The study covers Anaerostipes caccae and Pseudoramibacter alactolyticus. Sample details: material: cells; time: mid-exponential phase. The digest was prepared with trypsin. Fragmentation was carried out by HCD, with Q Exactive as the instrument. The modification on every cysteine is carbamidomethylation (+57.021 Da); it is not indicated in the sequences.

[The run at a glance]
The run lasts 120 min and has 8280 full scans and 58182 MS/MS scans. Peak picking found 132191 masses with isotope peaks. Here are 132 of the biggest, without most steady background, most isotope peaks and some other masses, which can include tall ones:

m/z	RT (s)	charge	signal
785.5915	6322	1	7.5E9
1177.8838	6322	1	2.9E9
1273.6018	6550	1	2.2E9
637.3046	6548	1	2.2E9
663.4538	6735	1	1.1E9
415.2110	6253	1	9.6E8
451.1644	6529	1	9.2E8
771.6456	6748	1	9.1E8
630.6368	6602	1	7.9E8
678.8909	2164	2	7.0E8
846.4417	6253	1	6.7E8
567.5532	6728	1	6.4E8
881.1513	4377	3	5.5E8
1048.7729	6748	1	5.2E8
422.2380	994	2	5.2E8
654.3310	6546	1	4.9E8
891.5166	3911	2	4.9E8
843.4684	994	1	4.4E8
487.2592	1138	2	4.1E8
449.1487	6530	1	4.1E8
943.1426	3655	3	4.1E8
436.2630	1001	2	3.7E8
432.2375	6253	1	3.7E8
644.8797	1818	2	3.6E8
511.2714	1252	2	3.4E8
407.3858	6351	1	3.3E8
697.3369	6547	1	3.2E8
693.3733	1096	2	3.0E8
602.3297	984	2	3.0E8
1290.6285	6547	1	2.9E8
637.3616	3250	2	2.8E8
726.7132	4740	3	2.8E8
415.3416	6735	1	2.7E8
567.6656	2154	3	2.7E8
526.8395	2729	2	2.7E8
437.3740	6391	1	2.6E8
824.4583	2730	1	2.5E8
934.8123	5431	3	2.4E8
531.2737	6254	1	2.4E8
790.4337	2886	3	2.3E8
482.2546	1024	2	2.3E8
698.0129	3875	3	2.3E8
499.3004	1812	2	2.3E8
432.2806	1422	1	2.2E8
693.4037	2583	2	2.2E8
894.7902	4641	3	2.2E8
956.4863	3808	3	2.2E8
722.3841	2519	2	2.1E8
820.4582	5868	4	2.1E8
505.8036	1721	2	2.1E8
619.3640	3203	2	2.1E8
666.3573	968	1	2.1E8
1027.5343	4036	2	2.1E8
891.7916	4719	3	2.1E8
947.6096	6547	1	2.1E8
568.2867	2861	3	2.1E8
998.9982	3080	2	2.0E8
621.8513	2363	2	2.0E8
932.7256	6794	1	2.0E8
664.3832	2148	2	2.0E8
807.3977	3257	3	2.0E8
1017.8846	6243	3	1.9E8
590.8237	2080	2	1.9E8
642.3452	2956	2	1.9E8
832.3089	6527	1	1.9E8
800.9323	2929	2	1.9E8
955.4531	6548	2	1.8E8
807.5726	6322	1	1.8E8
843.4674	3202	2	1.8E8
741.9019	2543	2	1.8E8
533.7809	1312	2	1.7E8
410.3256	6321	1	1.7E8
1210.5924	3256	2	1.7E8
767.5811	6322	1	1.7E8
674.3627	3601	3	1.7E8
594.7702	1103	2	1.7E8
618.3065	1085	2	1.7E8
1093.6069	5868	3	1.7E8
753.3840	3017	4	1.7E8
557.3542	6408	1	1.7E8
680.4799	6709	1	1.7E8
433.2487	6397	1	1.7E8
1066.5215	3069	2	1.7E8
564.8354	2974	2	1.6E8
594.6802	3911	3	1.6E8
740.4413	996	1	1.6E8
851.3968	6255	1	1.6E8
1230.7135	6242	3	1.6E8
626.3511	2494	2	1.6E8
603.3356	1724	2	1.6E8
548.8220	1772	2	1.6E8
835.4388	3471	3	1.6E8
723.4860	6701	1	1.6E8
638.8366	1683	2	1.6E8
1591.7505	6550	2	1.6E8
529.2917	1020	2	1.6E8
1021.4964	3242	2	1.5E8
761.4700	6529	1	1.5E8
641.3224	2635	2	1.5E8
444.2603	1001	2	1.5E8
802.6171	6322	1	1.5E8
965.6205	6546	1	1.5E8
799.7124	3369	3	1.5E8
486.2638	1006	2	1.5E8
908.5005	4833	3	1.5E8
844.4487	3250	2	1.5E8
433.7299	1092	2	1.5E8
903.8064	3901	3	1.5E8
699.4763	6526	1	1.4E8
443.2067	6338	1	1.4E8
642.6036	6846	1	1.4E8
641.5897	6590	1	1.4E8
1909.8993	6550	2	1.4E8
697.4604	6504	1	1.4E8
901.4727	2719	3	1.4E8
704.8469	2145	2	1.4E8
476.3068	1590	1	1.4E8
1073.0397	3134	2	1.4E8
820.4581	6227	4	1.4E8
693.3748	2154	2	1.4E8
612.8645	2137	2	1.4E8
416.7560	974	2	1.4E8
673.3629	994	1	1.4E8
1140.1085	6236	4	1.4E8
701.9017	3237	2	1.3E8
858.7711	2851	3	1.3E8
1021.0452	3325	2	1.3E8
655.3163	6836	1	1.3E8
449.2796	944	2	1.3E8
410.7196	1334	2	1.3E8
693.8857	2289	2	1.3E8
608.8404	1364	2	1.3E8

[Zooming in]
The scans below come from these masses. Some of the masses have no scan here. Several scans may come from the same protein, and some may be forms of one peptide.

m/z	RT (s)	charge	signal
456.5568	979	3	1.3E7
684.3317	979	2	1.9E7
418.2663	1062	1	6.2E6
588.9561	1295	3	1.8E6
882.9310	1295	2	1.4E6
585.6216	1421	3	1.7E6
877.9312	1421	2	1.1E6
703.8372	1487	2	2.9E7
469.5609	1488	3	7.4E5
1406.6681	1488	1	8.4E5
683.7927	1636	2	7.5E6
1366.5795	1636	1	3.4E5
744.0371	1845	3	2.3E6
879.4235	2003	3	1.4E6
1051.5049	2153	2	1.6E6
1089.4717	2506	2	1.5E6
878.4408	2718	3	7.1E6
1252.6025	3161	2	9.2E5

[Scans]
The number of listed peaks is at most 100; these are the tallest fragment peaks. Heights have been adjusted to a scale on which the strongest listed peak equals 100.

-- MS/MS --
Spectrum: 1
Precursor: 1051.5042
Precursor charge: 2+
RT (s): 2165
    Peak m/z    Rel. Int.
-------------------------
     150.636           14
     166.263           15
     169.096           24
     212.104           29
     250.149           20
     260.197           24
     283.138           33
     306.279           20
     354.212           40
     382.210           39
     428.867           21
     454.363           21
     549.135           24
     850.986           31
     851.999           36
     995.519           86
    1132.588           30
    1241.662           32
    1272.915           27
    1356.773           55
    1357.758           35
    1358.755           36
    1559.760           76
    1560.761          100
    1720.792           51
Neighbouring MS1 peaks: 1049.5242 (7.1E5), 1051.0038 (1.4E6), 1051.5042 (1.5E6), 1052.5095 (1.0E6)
Hits:
  APNVCPVCAHPQAYFEIK with an M+1 precursor (prob. 90%)
Protein: Rubrerythrin (HMP0721_1894, E6MIQ9)
Labelled peaks:
1560.761 → y(13) M+1
995.519 → y(8)
1559.760 → y(13)
354.212 → a(4)
382.210 → b(4)
283.138 → b(3)
1132.588 → y(9)
169.096 → b(2)
260.197 → y(2)

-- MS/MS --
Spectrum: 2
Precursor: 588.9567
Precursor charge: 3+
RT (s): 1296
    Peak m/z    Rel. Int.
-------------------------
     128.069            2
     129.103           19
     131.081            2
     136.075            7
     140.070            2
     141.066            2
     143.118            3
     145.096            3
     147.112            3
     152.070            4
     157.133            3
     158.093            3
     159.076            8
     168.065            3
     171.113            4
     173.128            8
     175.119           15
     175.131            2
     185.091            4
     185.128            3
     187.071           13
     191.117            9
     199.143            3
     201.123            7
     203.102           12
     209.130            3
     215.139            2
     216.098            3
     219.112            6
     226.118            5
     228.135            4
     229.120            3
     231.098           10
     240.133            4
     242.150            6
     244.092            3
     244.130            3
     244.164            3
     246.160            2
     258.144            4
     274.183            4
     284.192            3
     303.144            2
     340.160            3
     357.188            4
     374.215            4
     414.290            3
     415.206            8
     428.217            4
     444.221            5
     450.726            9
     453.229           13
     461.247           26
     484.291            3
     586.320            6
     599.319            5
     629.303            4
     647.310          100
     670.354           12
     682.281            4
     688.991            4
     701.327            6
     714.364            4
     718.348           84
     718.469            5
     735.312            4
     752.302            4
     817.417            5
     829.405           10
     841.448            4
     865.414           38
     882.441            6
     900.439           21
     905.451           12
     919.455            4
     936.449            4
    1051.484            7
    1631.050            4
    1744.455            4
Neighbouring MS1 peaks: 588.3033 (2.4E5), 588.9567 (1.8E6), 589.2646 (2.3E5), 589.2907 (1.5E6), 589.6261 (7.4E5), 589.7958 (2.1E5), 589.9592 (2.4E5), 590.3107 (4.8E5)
Hits:
  TEKNLQDAFAGESQAR (prob. 99%)
Protein: Rubrerythrin (HMP0721_1894, E6MIQ9)
Labelled peaks:
647.310 → y(6)
718.348 → y(7)
865.414 → y(8)
461.247 → y(4)
900.439 → b(8)
175.119 → y(1)
187.071 → DA internal
203.102 → a(2)
231.098 → b(2)
829.405 → b(7)
450.726 → b(8)^2
191.117 → AF-28 internal
415.206 → b(7)^2
159.076 → DA-28 internal
1051.484 → y(10)
219.112 → AF internal
586.320 → b(5)
701.327 → y(7)-17
882.441 → b(8)-18
242.150 → LQ internal
444.221 → y(4)-17
629.303 → y(6)-18
936.449 → y(9)
374.215 → y(3)
240.133 → EK-18 internal
228.135 → NL internal
428.217 → LQDA internal
258.144 → EK internal
357.188 → y(3)-17
484.291 → KNLQ internal
244.092 → QD internal
216.098 → SQ internal
158.093 → y(1)-17
246.160 → y(2)

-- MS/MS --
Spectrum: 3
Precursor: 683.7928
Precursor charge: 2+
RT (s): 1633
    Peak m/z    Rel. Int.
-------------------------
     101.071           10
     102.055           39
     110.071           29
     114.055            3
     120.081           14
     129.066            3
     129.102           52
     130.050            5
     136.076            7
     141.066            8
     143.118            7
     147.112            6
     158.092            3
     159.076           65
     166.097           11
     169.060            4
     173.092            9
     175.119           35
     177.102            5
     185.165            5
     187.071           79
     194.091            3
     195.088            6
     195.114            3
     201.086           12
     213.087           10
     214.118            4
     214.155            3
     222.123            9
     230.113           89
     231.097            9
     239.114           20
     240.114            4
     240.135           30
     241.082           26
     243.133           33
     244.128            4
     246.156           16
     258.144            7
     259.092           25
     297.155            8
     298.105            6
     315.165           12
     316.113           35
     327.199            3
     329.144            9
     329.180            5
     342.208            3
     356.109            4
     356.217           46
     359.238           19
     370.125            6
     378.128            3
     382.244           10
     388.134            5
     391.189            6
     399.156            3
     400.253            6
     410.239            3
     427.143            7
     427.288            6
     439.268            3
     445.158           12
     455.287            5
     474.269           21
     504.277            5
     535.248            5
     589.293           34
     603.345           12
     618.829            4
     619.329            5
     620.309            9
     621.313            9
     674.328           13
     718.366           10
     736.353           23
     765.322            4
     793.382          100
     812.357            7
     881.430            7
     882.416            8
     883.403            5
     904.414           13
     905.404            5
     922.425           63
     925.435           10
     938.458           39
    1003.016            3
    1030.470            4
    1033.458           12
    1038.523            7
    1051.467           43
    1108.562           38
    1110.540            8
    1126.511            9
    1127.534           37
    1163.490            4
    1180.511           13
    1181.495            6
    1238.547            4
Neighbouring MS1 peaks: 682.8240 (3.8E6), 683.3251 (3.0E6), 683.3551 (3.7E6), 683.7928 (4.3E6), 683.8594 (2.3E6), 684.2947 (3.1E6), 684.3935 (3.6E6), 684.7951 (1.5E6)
Hits:
  DAEEEGFDDIAR (prob. 99%)
Protein: Rubrerythrin (HMP0721_1894, E6MIQ9)
Labelled peaks:
793.382 → y(7)
187.071 → b(2)
159.076 → a(2)
922.425 → y(8)
1051.467 → y(9)
102.055 → Imm-E
316.113 → b(3)
175.119 → y(1)
589.293 → y(5)
241.082 → EE-18 internal
259.092 → EE internal
474.269 → y(4)
359.238 → y(3)
246.156 → y(2)
120.081 → Imm-F
1180.511 → y(10)
904.414 → y(8)-18
445.158 → b(4)
1033.458 → y(9)-18
201.086 → AE internal
173.092 → AE-28 internal
231.097 → EE-28 internal
427.143 → b(4)-18
298.105 → b(3)-18
370.125 → EEE-18 internal
905.404 → y(8)-17
388.134 → EEE internal
169.060 → b(2)-18
1163.490 → y(10)-17
378.128 → FDD internal
158.092 → y(1)-17

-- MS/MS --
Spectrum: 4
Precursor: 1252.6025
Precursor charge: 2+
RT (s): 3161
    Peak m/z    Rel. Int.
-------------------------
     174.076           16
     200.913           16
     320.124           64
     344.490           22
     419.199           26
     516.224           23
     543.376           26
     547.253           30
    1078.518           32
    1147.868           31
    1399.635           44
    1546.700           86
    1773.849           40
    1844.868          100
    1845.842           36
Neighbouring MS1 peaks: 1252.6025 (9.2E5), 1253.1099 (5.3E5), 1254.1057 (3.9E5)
Hits:
  DGFVQIANIFEETANNEKEHAK (prob. 90%)
Protein: Rubrerythrin (HMP0721_1894, E6MIQ9)
Labelled peaks:
1844.868 → y(16)
1546.700 → y(13)
320.124 → b(3)
1399.635 → y(12)
1773.849 → y(15)
547.253 → b(5)
419.199 → b(4)

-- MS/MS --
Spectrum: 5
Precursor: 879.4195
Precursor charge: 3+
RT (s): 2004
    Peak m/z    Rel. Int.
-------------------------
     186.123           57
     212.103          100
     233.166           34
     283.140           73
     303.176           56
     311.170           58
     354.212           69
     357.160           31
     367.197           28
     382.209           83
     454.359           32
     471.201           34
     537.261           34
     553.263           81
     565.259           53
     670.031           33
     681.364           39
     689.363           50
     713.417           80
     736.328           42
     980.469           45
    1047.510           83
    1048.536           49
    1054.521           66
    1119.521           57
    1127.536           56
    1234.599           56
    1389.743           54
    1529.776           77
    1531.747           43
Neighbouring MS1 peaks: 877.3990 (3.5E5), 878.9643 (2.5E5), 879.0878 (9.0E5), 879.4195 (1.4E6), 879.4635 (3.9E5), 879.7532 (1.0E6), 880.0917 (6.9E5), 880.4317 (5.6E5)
Hits:
  APNVCPVCAHPQAYFEIKKENY with an M+1 precursor (prob. 90%)
Protein: Rubrerythrin (HMP0721_1894, E6MIQ9)
Labelled peaks:
382.209 → b(4)
1047.510 → y(17)^2
553.263 → y(4)
1529.776 → y(12)
283.140 → b(3)
354.212 → a(4)
311.170 → PNV internal
1127.536 → y(18)^2
565.259 → PVCAH internal
736.328 → PQAYFE internal
681.364 → y(5)
471.201 → PNVC internal
357.160 → VCP internal

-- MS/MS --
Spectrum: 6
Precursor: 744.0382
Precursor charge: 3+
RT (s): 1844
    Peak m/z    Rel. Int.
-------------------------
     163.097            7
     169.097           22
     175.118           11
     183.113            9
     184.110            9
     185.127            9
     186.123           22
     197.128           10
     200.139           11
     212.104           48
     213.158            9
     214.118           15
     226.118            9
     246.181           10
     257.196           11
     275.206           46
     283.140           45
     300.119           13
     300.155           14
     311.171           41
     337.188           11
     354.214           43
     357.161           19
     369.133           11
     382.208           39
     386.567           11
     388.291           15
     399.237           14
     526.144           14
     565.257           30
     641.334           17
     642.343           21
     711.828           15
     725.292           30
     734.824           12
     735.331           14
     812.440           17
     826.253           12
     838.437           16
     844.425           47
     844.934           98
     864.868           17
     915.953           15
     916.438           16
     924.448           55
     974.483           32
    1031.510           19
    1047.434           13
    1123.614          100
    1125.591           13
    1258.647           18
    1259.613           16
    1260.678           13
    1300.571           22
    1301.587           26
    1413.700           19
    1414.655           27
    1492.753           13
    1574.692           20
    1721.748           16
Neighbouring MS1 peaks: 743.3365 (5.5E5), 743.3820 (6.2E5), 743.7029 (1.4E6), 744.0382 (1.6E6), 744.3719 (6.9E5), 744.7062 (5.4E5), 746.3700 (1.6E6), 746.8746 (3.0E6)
Hits:
  APNVCPVCAHPQAYFEIKK with an M+1 precursor (prob. 90%)
Protein: Rubrerythrin (HMP0721_1894, E6MIQ9)
Labelled peaks:
1123.614 → y(9)
924.448 → y(15)^2
275.206 → y(2)
283.140 → b(3)
354.214 → a(4)
311.171 → PNV internal
382.208 → b(4)
565.257 → PVCAH internal
169.097 → b(2)
357.161 → VCP internal
388.291 → y(3)
1260.678 → y(10)
257.196 → y(2)-18
369.133 → CAH internal

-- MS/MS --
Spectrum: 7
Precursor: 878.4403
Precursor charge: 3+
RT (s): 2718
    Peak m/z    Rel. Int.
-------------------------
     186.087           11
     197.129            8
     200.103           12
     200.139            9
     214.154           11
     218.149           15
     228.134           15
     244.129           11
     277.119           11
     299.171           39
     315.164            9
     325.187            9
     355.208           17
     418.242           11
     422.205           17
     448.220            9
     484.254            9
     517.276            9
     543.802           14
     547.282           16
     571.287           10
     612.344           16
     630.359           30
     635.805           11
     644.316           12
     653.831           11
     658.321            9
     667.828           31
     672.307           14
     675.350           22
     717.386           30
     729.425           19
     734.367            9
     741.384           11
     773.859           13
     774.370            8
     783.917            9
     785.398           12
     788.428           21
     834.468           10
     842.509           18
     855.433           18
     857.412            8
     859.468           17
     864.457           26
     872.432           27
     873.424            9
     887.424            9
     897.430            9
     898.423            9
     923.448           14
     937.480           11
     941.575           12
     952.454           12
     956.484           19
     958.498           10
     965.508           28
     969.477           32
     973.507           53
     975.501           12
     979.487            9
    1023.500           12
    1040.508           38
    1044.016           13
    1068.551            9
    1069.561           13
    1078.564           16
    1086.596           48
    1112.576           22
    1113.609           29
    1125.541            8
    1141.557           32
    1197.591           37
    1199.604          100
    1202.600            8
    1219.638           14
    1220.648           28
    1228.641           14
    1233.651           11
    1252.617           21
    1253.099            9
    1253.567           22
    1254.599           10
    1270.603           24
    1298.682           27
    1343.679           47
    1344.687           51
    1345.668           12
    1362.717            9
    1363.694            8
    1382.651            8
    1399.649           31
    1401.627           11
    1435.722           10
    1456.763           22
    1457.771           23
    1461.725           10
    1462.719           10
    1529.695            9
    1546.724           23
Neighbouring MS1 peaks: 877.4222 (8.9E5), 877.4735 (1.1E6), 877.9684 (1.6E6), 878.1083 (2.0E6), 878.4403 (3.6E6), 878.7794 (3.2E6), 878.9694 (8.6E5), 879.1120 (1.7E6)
Hits:
  KDGFVQIANIFEETANNEKEHAK with an M+1 precursor (prob. 99%)
Protein: Rubrerythrin (HMP0721_1894, E6MIQ9)
Labelled peaks:
973.507 → b(9)
1344.687 → b(12)-18
1086.596 → b(10)
299.171 → IAN internal
1040.508 → y(9)
1141.557 → y(10)
969.477 → y(8)
1399.649 → y(12)
872.432 → prec-17^3
1270.603 → y(11)
1546.724 → y(13)
1253.567 → y(11)-17
675.350 → b(6)
788.428 → b(7)
1252.617 → y(22)^2
956.484 → b(9)-17
855.433 → y(7)
355.208 → y(3)
859.468 → b(8)
547.282 → b(5)
612.344 → y(5)
218.149 → y(2)
228.134 → VQ internal
543.802 → b(10)^2
773.859 → y(13)^2
1069.561 → b(10)-17
1345.668 → b(12)-17
1023.500 → y(9)-17
952.454 → y(8)-17
186.087 → AN internal
244.129 → b(2)
741.384 → y(6)
277.119 → FE internal
635.805 → y(11)^2
1233.651 → b(11)
571.287 → y(10)^2
979.487 → y(17)^2
448.220 → b(4)
484.254 → y(4)
658.321 → b(6)-17
200.139 → y(2)-18
887.424 → y(15)^2
1529.695 → y(13)-17
1362.717 → b(12)

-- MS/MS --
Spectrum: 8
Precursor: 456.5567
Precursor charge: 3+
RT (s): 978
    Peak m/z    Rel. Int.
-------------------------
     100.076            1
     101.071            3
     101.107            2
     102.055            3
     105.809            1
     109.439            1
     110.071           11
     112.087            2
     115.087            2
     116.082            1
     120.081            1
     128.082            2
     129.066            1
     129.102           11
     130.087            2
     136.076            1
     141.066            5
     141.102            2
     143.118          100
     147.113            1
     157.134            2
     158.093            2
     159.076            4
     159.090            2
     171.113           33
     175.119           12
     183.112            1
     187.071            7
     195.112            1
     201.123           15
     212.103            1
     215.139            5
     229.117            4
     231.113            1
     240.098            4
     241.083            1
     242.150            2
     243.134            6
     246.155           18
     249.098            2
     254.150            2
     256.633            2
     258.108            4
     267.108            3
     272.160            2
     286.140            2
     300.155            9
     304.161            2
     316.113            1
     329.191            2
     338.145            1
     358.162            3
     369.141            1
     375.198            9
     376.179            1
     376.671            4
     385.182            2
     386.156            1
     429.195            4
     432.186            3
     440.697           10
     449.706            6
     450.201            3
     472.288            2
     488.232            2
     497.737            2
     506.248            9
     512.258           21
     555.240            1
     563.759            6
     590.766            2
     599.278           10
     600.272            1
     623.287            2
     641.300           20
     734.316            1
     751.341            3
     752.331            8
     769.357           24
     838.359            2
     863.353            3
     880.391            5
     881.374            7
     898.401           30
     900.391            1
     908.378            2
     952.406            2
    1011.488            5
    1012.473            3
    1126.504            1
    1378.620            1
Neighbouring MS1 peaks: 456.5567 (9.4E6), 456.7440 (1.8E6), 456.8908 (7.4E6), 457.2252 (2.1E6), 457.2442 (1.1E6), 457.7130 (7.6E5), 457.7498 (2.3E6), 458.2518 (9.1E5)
Hits:
  AVADIEQEHEAR (prob. 99%)
Protein: Rubrerythrin (HMP0721_1894, E6MIQ9)
Labelled peaks:
143.118 → a(2)
171.113 → b(2)
898.401 → y(7)
769.357 → y(6)
512.258 → y(4)
641.300 → y(5)
246.155 → y(2)
201.123 → DI-28 internal
175.119 → y(1)
110.071 → Imm-H
440.697 → y(7)-18^2
599.278 → y(10)^2
300.155 → ADI internal
375.198 → y(3)
506.248 → y(8)^2
752.331 → y(6)-17
187.071 → AD internal
881.374 → y(7)-17
563.759 → y(9)^2
449.706 → y(7)^2
243.134 → IE internal
880.391 → y(7)-18
1011.488 → y(8)
215.139 → IE-28 internal
229.117 → DI internal
376.671 → y(6)-17^2
159.076 → AD-28 internal
429.195 → ADIE internal
240.098 → EQ-18 internal
258.108 → EQ internal
358.162 → DIE internal
102.055 → Imm-E
751.341 → y(6)-18
267.108 → EH internal
101.071 → Imm-Q
385.182 → y(6)^2
590.766 → y(10)-17^2
497.737 → y(8)-17^2
623.287 → y(5)-18
249.098 → EH-18 internal
242.150 → b(3)
286.140 → VAD internal
256.633 → y(4)^2
488.232 → b(9)-18^2
112.087 → Imm-R-17
158.093 → y(1)-17
1126.504 → y(9)
555.240 → y(9)-17^2
338.145 → HEA internal
376.179 → y(6)-18^2

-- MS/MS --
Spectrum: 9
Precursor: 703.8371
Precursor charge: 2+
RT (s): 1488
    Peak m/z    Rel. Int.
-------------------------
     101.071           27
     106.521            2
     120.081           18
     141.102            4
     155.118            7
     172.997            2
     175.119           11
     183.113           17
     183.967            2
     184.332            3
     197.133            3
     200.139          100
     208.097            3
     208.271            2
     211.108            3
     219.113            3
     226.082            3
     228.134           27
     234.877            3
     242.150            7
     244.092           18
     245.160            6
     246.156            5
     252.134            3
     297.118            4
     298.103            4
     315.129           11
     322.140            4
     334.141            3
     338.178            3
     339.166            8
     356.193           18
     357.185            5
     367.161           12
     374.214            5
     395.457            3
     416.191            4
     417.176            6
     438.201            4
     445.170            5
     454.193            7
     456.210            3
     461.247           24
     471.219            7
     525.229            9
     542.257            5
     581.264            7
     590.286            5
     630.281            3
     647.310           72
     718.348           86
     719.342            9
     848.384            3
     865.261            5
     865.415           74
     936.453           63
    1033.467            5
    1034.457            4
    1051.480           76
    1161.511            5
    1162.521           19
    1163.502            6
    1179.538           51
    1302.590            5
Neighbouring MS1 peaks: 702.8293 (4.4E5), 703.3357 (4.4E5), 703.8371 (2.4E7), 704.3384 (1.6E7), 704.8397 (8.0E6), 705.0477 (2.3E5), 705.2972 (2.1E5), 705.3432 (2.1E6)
Against scan 2, this peptide measures about 358.19 Da lighter. Recurring here: scan 2's y(2), y(3), y(4), y(6), y(7), y(8), y(9) and y(10). Shifted by that mass: scan 2's b(5) to 228.134 (b(2) here), b(7) to 471.219 (b(4) here), b(8) to 542.257 (b(5) here).
Hits:
  NLQDAFAGESQAR (prob. 99%)
Protein: Rubrerythrin (HMP0721_1894, E6MIQ9)
Labelled peaks:
200.139 → a(2)
718.348 → y(7)
1051.480 → y(10)
865.415 → y(8)
647.310 → y(6)
936.453 → y(9)
1179.538 → y(11)
228.134 → b(2)
101.071 → Imm-Q
461.247 → y(4)
1162.521 → y(11)-17
244.092 → QD internal
356.193 → b(3)
120.081 → Imm-F
315.129 → QDA internal
175.119 → y(1)
525.229 → b(5)-17
339.166 → b(3)-17
471.219 → b(4)
454.193 → b(4)-17
581.264 → y(11)-18^2
242.150 → LQ internal
246.156 → y(2)
542.257 → b(5)
590.286 → y(5)
1161.511 → b(11)
374.214 → y(3)
1033.467 → b(10)
357.185 → y(3)-17
1034.457 → y(10)-17
211.108 → b(2)-17
630.281 → y(6)-17
848.384 → y(8)-17
334.141 → DAF internal
219.113 → AF internal
338.178 → b(3)-18

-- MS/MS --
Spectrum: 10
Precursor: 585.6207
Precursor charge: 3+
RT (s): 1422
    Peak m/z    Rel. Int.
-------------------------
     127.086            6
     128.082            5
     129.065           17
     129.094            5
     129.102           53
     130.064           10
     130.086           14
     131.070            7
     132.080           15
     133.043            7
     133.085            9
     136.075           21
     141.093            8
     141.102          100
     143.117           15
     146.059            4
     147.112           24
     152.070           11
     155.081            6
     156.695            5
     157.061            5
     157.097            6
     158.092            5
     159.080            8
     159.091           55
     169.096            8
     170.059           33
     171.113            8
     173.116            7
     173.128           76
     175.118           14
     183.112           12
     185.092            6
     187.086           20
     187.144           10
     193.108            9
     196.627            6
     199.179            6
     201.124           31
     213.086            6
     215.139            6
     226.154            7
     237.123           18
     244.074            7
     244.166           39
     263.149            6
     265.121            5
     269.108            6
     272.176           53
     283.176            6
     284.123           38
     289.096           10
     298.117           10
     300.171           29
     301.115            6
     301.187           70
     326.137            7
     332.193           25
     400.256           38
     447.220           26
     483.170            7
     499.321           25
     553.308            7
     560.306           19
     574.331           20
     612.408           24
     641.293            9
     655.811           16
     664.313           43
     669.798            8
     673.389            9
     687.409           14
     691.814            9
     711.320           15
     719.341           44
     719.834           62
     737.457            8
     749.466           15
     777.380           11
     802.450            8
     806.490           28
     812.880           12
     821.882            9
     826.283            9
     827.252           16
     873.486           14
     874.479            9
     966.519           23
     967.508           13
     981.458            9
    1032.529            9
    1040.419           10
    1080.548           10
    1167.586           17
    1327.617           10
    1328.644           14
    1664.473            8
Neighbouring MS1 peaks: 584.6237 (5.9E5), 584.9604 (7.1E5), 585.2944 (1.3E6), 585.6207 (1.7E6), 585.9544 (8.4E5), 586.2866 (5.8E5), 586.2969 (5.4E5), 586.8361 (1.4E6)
Hits:
  IWQCSNCGHIVVGPK (prob. 98%)
Protein: Rubrerythrin (HMP0721_1894, E6MIQ9)
Labelled peaks:
301.187 → y(3)
719.834 → y(13)-17^2
159.091 → Imm-W
129.102 → y(1)-18
272.176 → a(2)
719.341 → y(13)-18^2
664.313 → y(12)^2
244.166 → y(2)
400.256 → y(4)
300.171 → b(2)
806.490 → y(8)
499.321 → y(5)
612.408 → y(6)
147.112 → y(1)
966.519 → y(9)
1167.586 → y(11)
655.811 → y(12)-17^2
749.466 → y(7)
130.086 → y(1)-17
812.880 → y(14)-17^2
1080.548 → y(10)
1327.617 → y(12)
669.798 → b(11)-17^2
226.154 → y(2)-18
133.043 → Imm-C(cam)
283.176 → y(3)-18

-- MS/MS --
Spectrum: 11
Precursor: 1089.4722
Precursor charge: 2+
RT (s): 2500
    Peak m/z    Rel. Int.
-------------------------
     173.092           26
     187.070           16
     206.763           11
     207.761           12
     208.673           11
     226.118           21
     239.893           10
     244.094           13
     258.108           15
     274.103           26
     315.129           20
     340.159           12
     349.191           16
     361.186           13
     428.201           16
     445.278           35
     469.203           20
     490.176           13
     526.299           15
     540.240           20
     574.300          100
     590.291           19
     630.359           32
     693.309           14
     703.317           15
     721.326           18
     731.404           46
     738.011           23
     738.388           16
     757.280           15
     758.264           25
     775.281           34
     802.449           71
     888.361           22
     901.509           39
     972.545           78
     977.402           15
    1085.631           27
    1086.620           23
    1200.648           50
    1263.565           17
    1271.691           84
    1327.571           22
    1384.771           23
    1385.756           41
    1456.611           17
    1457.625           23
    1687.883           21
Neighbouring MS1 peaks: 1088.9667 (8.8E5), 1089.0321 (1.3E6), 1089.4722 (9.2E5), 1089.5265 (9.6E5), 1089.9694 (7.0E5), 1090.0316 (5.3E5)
Hits:
  TAAGGEAYEWQEM[+15.9949]YPQMAK with an M+1 precursor (prob. 80%)
  TAAGGEAYEW[+15.9949]QEMYPQMAK with an M+1 precursor (prob. 10%)
The fragments leave the site open.
Protein: Rubrerythrin (HMP0721_1894, E6MIQ9)
Labelled peaks under the best match:
574.300 → y(5)
173.092 → b(2)
1457.625 → y(11) M+1
1327.571 → y(10)
226.118 → b(3)-18
540.240 → b(7)-18
469.203 → b(6)-18
315.129 → AGGE internal
721.326 → b(8)
1456.611 → y(11)
349.191 → y(3)
703.317 → b(8)-18
258.108 → GEA internal
244.094 → GGE internal
340.159 → b(5)-18

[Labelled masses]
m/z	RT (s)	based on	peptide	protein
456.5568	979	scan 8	AVADIEQEHEAR	Rubrerythrin (E6MIQ9)
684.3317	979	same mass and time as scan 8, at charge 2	AVADIEQEHEAR	Rubrerythrin (E6MIQ9)
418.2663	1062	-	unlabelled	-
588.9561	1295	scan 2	TEKNLQDAFAGESQAR	Rubrerythrin (E6MIQ9)
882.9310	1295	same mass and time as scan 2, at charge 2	TEKNLQDAFAGESQAR	Rubrerythrin (E6MIQ9)
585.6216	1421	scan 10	IWQCSNCGHIVVGPK	Rubrerythrin (E6MIQ9)
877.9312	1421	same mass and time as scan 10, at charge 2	IWQCSNCGHIVVGPK	Rubrerythrin (E6MIQ9)
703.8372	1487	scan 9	NLQDAFAGESQAR	Rubrerythrin (E6MIQ9)
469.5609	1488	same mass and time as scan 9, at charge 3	NLQDAFAGESQAR	Rubrerythrin (E6MIQ9)
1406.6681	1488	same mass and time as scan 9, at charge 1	NLQDAFAGESQAR	Rubrerythrin (E6MIQ9)
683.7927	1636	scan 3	DAEEEGFDDIAR	Rubrerythrin (E6MIQ9)
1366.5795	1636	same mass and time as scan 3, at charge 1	DAEEEGFDDIAR	Rubrerythrin (E6MIQ9)
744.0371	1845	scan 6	APNVCPVCAHPQAYFEIKK with an M+1 precursor	Rubrerythrin (E6MIQ9)
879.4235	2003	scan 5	APNVCPVCAHPQAYFEIKKENY with an M+1 precursor	Rubrerythrin (E6MIQ9)
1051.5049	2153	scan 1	APNVCPVCAHPQAYFEIK with an M+1 precursor	Rubrerythrin (E6MIQ9)
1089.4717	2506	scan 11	TAAGGEAYEWQEM[+15.9949]YPQMAK with an M+1 precursor (site uncertain)	Rubrerythrin (E6MIQ9)
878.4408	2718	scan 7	KDGFVQIANIFEETANNEKEHAK with an M+1 precursor	Rubrerythrin (E6MIQ9)
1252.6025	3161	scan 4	DGFVQIANIFEETANNEKEHAK	Rubrerythrin (E6MIQ9)

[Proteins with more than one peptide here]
- Scans 1, 2, 3, 4, 5, 6, 7, 8, 9, 10 and 11: 11 peptides of Rubrerythrin (HMP0721_1894, E6MIQ9). These scans cover residues 17-32, 44-66, 84-114, 118-129 and 150-186 of its 186 residues.